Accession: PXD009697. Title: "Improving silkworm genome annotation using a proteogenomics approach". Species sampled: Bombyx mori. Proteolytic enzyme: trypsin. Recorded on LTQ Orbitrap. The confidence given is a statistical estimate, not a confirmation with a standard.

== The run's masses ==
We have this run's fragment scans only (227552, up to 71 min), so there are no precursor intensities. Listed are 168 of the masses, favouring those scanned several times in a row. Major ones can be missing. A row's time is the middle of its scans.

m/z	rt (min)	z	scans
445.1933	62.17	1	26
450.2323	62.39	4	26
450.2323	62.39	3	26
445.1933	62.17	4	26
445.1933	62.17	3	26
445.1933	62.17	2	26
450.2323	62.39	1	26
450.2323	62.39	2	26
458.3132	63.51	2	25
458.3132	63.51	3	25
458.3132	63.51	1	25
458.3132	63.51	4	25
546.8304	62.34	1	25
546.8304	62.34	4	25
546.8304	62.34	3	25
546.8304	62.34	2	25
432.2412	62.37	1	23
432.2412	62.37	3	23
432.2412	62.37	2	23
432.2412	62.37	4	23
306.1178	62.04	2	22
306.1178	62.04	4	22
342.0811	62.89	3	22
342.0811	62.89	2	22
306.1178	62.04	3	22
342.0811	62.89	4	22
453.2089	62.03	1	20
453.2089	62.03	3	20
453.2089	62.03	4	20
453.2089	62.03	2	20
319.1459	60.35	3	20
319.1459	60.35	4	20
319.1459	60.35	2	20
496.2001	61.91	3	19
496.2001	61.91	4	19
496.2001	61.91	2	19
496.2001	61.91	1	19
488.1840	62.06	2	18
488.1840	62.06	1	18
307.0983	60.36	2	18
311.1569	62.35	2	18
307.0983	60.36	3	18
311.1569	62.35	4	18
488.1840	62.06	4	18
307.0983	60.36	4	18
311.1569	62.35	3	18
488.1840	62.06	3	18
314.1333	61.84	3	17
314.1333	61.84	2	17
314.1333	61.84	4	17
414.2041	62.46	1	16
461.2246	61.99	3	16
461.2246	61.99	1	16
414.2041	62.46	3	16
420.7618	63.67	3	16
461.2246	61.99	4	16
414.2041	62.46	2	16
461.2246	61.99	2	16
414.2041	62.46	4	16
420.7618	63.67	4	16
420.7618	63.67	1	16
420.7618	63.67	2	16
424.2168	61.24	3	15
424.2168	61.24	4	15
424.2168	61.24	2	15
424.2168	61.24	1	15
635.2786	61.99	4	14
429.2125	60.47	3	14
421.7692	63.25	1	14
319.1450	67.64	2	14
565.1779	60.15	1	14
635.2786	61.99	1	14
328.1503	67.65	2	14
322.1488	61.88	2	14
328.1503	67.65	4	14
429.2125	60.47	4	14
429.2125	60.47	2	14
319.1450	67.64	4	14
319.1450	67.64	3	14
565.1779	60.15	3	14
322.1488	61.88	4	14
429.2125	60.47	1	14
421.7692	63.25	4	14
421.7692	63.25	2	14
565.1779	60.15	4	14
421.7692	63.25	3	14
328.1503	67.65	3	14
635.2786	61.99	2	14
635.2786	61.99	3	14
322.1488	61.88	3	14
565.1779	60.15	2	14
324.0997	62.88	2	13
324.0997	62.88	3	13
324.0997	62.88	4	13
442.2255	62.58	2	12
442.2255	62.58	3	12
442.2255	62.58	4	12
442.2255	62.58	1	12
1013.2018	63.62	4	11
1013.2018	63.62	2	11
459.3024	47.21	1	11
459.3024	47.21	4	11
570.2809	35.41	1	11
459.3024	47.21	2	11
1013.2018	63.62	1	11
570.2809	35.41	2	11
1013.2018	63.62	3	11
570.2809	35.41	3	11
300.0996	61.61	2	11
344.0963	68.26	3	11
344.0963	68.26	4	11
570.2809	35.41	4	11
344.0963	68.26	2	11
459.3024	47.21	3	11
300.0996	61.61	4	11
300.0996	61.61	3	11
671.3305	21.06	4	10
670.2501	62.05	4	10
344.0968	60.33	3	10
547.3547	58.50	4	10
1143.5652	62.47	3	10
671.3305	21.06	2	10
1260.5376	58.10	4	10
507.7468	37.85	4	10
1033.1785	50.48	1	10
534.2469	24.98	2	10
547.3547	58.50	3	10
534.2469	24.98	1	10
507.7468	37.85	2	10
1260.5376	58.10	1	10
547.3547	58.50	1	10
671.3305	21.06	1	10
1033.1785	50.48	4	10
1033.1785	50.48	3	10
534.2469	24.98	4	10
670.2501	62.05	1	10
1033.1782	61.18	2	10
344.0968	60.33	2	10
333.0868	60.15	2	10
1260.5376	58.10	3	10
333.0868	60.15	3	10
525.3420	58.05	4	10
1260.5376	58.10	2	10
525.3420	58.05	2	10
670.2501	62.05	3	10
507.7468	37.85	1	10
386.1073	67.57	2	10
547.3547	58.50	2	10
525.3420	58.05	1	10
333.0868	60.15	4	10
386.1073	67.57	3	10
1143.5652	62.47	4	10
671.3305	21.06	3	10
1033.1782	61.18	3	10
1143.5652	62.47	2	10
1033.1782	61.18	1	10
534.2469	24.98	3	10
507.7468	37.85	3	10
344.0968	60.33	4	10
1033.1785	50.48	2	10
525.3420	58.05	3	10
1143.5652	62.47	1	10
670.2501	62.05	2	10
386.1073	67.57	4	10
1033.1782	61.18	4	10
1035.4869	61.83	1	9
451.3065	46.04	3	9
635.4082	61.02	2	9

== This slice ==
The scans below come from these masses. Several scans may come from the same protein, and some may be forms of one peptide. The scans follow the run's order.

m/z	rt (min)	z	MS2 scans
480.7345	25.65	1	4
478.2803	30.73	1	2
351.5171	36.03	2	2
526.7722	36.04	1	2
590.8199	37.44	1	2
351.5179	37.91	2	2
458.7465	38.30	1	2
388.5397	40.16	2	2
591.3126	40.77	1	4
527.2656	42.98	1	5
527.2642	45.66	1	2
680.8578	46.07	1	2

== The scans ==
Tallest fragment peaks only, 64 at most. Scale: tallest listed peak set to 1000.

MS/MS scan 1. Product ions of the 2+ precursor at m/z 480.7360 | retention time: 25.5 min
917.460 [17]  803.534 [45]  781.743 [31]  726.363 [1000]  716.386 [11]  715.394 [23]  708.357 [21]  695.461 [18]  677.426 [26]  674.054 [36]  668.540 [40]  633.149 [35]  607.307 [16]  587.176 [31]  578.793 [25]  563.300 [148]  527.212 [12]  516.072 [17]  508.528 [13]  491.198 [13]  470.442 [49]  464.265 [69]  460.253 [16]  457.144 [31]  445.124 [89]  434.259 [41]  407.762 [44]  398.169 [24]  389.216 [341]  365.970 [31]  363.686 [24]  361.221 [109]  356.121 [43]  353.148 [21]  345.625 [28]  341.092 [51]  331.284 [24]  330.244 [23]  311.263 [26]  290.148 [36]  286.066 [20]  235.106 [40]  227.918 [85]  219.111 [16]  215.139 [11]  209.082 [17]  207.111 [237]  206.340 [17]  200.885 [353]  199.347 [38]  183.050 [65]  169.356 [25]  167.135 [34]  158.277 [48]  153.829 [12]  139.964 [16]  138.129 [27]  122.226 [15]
Identified fragments:
y4 434.259
y5 563.300
y6 726.363
y6²⁺ 363.686
b2 235.106
b3 398.169
b4 527.212
y6-H2O 708.357
a2 207.111
Match: AYYESLSK - 65%
Source protein: Elongation factor 1 delta (ef-1d, Q9BPS1), if the peptide is right

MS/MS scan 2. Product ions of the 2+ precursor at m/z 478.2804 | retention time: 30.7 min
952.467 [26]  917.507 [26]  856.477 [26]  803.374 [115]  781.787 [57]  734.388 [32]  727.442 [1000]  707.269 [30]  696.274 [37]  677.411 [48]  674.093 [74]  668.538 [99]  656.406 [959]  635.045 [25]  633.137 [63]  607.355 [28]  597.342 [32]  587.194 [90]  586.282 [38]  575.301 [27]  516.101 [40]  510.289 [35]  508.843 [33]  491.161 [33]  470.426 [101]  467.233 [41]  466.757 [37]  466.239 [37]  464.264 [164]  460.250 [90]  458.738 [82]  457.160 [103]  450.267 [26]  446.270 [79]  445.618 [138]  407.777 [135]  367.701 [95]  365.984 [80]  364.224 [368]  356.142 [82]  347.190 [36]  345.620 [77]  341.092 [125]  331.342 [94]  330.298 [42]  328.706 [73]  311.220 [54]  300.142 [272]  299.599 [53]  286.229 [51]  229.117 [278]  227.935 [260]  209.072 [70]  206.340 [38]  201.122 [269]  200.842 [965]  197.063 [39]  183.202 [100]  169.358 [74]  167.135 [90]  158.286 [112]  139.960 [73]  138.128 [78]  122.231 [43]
Identified fragments:
y4 446.270
y6 656.406
y6²⁺ 328.706
y7 727.442
y7²⁺ 364.224
y8 856.477
b2 229.117
b5 510.289
a2 201.122
Match: VQ[+0.9840]APLSLAR - 90%
Source protein: Elongation factor 1 delta (ef-1d, Q9BPS1)

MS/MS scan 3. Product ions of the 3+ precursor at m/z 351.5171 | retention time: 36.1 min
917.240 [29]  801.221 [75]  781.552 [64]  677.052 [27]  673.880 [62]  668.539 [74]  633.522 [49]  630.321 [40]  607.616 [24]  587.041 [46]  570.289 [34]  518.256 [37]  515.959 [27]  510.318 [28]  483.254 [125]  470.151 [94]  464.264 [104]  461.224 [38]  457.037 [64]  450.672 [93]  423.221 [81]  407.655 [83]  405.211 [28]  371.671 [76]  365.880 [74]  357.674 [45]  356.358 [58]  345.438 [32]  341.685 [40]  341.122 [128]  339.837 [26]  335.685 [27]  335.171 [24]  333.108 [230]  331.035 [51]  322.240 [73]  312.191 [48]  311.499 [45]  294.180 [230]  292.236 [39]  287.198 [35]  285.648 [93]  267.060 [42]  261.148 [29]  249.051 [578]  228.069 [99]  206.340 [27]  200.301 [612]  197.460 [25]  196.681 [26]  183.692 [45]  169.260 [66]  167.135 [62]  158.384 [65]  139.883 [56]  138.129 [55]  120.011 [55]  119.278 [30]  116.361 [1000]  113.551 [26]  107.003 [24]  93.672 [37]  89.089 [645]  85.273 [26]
Identified fragments:
y2 294.180
y3 423.221
y4 570.289
y4²⁺ 285.648
b3 312.191
b5 483.254
b6 630.321
y3-H2O 405.211
y8-H2O²⁺ 461.224
Match: LPTGNFEFK - 90%
Source protein: Niemann-Pick disease type-C2 like protein (NPC2a, Q69FX2)

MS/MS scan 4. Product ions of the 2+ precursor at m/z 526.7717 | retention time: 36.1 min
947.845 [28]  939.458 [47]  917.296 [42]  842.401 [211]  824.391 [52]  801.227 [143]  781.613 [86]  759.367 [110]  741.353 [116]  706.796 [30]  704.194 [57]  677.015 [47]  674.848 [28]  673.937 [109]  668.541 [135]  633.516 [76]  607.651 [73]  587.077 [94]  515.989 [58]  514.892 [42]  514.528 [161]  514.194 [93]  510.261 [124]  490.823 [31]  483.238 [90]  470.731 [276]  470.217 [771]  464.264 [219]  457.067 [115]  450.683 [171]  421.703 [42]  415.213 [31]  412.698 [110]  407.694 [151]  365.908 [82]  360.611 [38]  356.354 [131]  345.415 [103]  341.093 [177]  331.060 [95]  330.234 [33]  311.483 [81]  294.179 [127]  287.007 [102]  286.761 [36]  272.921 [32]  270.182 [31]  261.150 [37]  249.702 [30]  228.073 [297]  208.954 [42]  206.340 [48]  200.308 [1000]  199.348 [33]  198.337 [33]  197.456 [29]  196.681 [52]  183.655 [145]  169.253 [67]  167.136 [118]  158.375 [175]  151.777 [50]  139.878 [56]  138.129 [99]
Identified fragments:
y2 294.179
y6 741.353
y7 842.401
y7²⁺ 421.703
y8 939.458
b7 759.367
y7-H2O 824.391
y7-H2O²⁺ 412.698
Match: LPTGNFEFK - 90%
Source protein: Niemann-Pick disease type-C2 like protein (NPC2a, Q69FX2)

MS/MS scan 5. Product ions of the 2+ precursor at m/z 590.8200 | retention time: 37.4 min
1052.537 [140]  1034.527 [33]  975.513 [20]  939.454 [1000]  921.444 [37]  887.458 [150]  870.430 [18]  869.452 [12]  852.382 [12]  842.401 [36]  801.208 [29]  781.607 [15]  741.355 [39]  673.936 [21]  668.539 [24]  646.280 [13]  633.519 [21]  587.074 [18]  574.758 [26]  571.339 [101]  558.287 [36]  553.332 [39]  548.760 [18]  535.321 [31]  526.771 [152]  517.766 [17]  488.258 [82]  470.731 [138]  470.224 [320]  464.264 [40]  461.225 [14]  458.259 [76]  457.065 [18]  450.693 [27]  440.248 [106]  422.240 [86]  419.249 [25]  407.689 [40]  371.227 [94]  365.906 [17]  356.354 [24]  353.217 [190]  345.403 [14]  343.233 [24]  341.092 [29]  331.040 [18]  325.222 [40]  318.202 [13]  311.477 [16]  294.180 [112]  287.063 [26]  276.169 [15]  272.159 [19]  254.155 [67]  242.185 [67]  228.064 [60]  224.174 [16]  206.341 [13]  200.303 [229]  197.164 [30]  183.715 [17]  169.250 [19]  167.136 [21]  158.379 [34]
Against scan 4, the neutral mass is about 128.10 Da heavier. Recurring here: scan 4's y2, y6, y7 and y8. Moved by the same mass: that scan's b7 to 887.458 (b8 here).
Identified fragments:
y2 294.180
y6 741.355
y7 842.401
y8 939.454
y9 1052.537
y9²⁺ 526.771
b2 242.185
b8 887.458
b9 1034.527
b9²⁺ 517.766
y2-H2O 276.169
y8-H2O 921.444
y8-H2O²⁺ 461.225
b2-H2O 224.174
b8-H2O 869.452
b8-NH3 870.430
internal-PTGNFE 646.280
Match: KLPTGNFEFK - 95%
Source protein: Niemann-Pick disease type-C2 like protein (NPC2a, Q69FX2)

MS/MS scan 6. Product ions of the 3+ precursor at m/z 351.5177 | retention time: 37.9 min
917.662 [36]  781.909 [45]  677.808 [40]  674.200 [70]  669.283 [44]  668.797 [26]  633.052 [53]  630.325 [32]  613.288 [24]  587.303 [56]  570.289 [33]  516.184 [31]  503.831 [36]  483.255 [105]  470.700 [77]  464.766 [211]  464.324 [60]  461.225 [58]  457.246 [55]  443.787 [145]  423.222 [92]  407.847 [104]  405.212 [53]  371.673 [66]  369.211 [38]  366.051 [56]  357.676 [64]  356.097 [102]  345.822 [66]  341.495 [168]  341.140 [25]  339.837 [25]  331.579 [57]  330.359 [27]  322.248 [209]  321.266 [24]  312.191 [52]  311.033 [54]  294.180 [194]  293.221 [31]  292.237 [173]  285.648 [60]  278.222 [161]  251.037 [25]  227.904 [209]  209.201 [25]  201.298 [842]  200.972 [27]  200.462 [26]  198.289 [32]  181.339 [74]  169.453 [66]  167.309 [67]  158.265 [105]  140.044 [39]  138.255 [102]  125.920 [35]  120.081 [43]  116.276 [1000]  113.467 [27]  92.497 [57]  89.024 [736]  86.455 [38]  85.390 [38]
The same precursor as scan 3, but 2 min later. The peaks in common include scan 3's b3, b5, b6, y2, y3, y4 and y4²⁺.
Identified fragments:
y2 294.180
y3 423.222
y4 570.289
y4²⁺ 285.648
b3 312.191
b4 369.211
b5 483.255
b6 630.325
y3-H2O 405.212
y8-H2O²⁺ 461.225
immonium F 120.081
Match: LPTGNFEFK - 90%
Source protein: Niemann-Pick disease type-C2 like protein (NPC2a, Q69FX2)

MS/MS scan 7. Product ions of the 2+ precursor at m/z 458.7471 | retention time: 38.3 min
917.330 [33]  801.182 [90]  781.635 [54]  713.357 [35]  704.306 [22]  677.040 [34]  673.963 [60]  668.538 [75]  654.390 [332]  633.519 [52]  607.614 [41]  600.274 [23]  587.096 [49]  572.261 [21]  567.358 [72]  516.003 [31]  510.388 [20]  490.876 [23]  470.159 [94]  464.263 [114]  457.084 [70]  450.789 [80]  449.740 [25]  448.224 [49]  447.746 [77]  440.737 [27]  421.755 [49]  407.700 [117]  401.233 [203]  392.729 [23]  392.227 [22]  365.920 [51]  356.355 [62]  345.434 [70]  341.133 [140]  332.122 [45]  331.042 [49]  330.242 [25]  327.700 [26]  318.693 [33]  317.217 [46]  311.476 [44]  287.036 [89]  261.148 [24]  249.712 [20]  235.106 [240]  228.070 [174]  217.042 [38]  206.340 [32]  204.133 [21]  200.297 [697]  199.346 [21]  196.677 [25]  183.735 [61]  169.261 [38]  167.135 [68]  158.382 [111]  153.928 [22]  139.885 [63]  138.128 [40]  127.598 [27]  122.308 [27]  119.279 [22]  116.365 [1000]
Identified fragments:
y2 204.133
y3 317.217
y5 567.358
y6 654.390
y6²⁺ 327.700
y7²⁺ 401.233
b5 600.274
b6 713.357
y6-H2O²⁺ 318.693
y7-H2O²⁺ 392.227
b3-H2O 332.122
a2 235.106
parent-H2O²⁺ 449.740
y7-H2O²⁺+i 392.729
Match: DFSLHIGK - 95%
Source protein: Niemann-Pick disease type-C2 like protein (NPC2a, Q69FX2)

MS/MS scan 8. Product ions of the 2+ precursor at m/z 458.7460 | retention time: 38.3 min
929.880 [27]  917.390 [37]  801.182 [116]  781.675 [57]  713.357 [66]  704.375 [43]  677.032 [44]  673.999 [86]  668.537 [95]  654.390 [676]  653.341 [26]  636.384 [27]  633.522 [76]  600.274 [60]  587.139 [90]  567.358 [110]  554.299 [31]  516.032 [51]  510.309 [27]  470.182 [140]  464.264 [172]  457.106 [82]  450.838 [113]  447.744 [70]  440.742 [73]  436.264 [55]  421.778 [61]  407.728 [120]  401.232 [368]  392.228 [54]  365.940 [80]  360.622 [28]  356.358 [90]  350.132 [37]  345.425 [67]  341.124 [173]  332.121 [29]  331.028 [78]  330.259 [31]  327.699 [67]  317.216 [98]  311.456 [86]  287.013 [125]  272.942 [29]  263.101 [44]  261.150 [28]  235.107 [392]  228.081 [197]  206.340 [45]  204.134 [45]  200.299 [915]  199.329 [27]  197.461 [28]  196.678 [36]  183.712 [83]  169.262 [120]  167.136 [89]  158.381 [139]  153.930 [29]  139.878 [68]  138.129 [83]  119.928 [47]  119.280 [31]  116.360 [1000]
Same precursor as scan 7 and at about the same time. Shared peaks include that scan's b5, b6, y2, y3, y5, y6, y6²⁺ and y7²⁺.
Identified fragments:
y2 204.134
y3 317.216
y5 567.358
y6 654.390
y6²⁺ 327.699
y7²⁺ 401.232
b2 263.101
b3 350.132
b5 600.274
b6 713.357
y4-H2O 436.264
y6-H2O 636.384
y7-H2O²⁺ 392.228
b3-H2O 332.121
a2 235.107
Match: DFSLHIGK - 95%
Source protein: Niemann-Pick disease type-C2 like protein (NPC2a, Q69FX2)

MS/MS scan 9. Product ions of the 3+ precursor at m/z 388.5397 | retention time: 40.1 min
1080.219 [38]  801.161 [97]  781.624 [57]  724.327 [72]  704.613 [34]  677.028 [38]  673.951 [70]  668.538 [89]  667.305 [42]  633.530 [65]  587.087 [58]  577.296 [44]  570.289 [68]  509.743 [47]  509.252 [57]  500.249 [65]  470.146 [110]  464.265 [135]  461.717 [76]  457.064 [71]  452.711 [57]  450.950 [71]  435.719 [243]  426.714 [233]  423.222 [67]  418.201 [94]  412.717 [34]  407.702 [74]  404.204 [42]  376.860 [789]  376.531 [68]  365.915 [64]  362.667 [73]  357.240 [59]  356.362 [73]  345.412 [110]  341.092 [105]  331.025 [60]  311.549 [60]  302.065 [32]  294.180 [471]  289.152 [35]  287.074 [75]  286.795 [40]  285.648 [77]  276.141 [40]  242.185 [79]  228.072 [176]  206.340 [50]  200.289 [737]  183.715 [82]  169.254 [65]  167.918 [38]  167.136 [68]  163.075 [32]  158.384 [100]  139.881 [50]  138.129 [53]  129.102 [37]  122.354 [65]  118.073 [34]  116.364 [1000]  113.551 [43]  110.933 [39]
Compared with scan 5, this peptide measures about 17.03 Da lighter. Recurring here: that scan's b2 and y2. Shifted by that mass, divided by the ion's charge: scan 5's b9²⁺ to 509.252, y6 to 724.327.
Identified fragments:
y2 294.180
y3 423.222
y4 570.289
y4²⁺ 285.648
y5 667.305
y6 724.327
y6²⁺ 362.667
y8²⁺ 461.717
b2 242.185
b8²⁺ 435.719
b9²⁺ 509.252
y1-H2O 129.102
y8-H2O²⁺ 452.711
y9-NH3²⁺ 509.743
b6-NH3 577.296
b6-NH3²⁺ 289.152
b8-H2O²⁺ 426.714
b9-H2O²⁺ 500.249
Match: KLPTGN[-17.0265]FEFK - 75%
Source protein: Niemann-Pick disease type-C2 like protein (NPC2a, Q69FX2), if the peptide is right

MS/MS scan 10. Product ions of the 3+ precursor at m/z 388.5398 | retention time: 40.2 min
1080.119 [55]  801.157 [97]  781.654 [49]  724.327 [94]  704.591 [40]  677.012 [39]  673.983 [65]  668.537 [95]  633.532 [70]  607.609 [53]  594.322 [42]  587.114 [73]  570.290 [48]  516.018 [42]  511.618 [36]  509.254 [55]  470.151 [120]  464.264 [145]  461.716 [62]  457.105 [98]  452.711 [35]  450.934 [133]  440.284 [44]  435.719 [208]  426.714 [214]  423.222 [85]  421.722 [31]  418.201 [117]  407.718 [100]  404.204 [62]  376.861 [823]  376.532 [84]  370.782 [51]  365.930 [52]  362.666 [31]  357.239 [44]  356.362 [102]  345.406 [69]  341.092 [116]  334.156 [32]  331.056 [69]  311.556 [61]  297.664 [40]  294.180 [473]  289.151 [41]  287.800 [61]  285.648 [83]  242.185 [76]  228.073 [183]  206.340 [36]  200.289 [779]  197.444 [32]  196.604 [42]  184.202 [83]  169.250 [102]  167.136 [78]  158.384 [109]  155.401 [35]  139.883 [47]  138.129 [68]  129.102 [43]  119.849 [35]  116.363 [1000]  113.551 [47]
Compared with scan 5, the neutral mass is about 17.03 Da lighter. Recurring here: that scan's b2 and y2. Shifted by that mass, divided by the ion's charge: scan 5's b9²⁺ to 509.254, y6 to 724.327.
Identified fragments:
y2 294.180
y3 423.222
y4 570.290
y4²⁺ 285.648
y5²⁺ 334.156
y6 724.327
y6²⁺ 362.666
y8²⁺ 461.716
b2 242.185
b4 440.284
b6 594.322
b6²⁺ 297.664
b8²⁺ 435.719
b9²⁺ 509.254
y1-H2O 129.102
y8-H2O²⁺ 452.711
b6-NH3²⁺ 289.151
b8-H2O²⁺ 426.714
Match: KLPTGN[-17.0265]FEFK - 75%
Source protein: Niemann-Pick disease type-C2 like protein (NPC2a, Q69FX2), if the peptide is right

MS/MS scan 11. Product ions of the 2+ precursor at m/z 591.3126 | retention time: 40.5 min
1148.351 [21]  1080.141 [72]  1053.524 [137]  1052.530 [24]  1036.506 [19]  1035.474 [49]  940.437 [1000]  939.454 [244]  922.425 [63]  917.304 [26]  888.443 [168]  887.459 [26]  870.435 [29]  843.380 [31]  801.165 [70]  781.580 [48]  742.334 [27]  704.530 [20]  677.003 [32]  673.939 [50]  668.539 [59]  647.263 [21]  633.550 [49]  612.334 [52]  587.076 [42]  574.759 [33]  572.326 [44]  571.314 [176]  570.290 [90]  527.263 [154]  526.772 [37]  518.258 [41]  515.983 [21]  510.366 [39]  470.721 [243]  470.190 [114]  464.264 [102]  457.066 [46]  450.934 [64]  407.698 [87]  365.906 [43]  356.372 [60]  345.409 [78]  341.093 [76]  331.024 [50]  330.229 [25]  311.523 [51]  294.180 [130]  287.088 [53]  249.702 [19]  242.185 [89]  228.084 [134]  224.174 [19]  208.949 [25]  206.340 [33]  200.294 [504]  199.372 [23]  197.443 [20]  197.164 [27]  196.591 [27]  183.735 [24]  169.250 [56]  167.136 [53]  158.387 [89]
Compared with scan 5, the neutral mass is about 0.99 Da heavier. Shared peaks include scan 5's b2 and y2. Moved by the same mass, divided by the ion's charge: that scan's b8 to 888.443, b9²⁺ to 518.258, y6 to 742.334, y7 to 843.380, y8 to 940.437.
Identified fragments:
y2 294.180
y4 570.290
y6 742.334
y7 843.380
y8 940.437
y8²⁺ 470.721
y9 1053.524
y9²⁺ 527.263
b2 242.185
b6 612.334
b8 888.443
b9²⁺ 518.258
y8-H2O 922.425
b2-H2O 224.174
b8-H2O 870.435
internal-PTGN[+0.9840]FE 647.263
Match: KLPTGN[+0.9840]FEFK - 98%
Source protein: Niemann-Pick disease type-C2 like protein (NPC2a, Q69FX2)

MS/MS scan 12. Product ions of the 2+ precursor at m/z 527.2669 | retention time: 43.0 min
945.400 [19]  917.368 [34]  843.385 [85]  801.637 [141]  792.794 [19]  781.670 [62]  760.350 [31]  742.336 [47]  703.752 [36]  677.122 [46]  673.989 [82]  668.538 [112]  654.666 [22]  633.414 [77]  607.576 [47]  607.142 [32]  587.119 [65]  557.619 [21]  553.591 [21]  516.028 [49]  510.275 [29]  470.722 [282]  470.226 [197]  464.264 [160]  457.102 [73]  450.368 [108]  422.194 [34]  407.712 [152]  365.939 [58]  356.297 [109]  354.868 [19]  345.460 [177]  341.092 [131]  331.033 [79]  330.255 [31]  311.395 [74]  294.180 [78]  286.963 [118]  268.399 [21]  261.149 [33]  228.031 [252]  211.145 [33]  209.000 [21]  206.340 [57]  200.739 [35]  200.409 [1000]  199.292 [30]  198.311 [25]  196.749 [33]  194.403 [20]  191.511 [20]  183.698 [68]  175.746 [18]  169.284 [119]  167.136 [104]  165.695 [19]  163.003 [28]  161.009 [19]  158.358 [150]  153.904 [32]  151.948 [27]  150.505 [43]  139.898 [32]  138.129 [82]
Identified fragments:
y2 294.180
y6 742.336
y7 843.385
y7²⁺ 422.194
y8²⁺ 470.722
b2 211.145
b7 760.350
Match: LPTGN[+0.9840]FEFK - 30%
Source protein: Niemann-Pick disease type-C2 like protein (NPC2a, Q69FX2), if the peptide is right

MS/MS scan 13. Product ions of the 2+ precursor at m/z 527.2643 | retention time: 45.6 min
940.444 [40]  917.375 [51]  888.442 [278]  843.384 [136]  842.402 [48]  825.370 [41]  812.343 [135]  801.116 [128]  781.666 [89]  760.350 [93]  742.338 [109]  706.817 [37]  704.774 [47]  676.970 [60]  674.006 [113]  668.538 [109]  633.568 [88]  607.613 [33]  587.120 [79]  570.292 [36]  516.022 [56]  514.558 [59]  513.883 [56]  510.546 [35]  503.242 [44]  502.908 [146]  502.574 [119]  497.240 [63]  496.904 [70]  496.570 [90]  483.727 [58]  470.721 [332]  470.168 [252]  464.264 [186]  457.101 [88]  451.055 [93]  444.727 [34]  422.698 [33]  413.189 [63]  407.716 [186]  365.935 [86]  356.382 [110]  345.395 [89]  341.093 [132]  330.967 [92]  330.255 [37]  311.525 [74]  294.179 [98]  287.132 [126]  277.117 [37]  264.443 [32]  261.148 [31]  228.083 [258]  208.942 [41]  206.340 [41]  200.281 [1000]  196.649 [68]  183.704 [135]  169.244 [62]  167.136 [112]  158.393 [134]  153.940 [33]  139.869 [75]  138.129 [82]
Relative to scan 4, the neutral mass is about 0.99 Da heavier. Recurring here: that scan's y2. Shifted by that mass: scan 4's b7 to 760.350, y6 to 742.338, y7 to 843.384, y8 to 940.444.
Identified fragments:
y2 294.179
y4 570.292
y6 742.338
y7 843.384
y8 940.444
y8²⁺ 470.721
b7 760.350
y7-H2O 825.370
y7-H2O²⁺ 413.189
Match: LPTGN[+0.9840]FEFK - 70%
Source protein: Niemann-Pick disease type-C2 like protein (NPC2a, Q69FX2), if the peptide is right

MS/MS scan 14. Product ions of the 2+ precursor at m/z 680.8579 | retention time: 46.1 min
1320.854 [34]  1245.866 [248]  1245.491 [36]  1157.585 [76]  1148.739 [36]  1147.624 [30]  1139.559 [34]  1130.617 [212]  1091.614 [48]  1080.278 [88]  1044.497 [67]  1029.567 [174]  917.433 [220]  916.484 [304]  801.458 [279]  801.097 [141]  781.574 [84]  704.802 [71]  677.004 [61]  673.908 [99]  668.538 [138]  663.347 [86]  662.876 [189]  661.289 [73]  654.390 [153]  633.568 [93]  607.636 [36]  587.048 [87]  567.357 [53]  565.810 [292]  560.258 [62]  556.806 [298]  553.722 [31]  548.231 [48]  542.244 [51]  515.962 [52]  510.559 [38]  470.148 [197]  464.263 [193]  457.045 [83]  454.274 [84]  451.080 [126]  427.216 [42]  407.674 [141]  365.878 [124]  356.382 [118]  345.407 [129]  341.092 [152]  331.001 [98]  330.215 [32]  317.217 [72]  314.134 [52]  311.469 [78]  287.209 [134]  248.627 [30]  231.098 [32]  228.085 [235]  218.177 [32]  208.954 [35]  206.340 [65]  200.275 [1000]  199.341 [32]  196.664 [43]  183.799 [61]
Compared with scan 7, this peptide measures about 444.22 Da heavier. Recurring here: scan 7's y3, y5 and y6. Shifted by that mass: that scan's b5 to 1044.497 (b9 here), b6 to 1157.585 (b10 here).
Identified fragments:
y3 317.217
y4 454.274
y5 567.357
y6 654.390
y7 801.458
y8 916.484
y9 1029.567
y10 1130.617
y10²⁺ 565.810
b2 231.098
b5 560.258
b9 1044.497
b10 1157.585
y10-H2O²⁺ 556.806
b3-H2O 314.134
b4-H2O 427.216
b5-H2O 542.244
b10-H2O 1139.559
Match: TQ[+0.9840]TLDFSLHIGK - 98%
Source protein: Niemann-Pick disease type-C2 like protein (NPC2a, Q69FX2)

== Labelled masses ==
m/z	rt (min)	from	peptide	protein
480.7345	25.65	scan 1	AYYESLSK (uncertain)	ef-1d, if the peptide is right
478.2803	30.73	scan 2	VQ[+0.9840]APLSLAR	ef-1d
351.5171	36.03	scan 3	LPTGNFEFK	NPC2a
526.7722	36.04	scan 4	LPTGNFEFK	NPC2a
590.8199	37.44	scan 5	KLPTGNFEFK	NPC2a
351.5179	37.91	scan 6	LPTGNFEFK	NPC2a
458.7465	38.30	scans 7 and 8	DFSLHIGK	NPC2a
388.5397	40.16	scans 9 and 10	KLPTGN[-17.0265]FEFK (uncertain)	NPC2a, if the peptide is right
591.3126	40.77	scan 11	KLPTGN[+0.9840]FEFK	NPC2a
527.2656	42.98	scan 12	LPTGN[+0.9840]FEFK (only a guess)	NPC2a, if the peptide is right
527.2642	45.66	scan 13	LPTGN[+0.9840]FEFK (uncertain)	NPC2a, if the peptide is right
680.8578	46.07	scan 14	TQ[+0.9840]TLDFSLHIGK	NPC2a

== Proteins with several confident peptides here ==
- Scans 3, 4, 5, 6, 7, 8, 11 and 14: 4 peptides of Niemann-Pick disease type-C2 like protein (NPC2a, Q69FX2). These scans cover residues 111-132 of its 154 residues. Scans 9, 10, 12 and 13 may belong here too.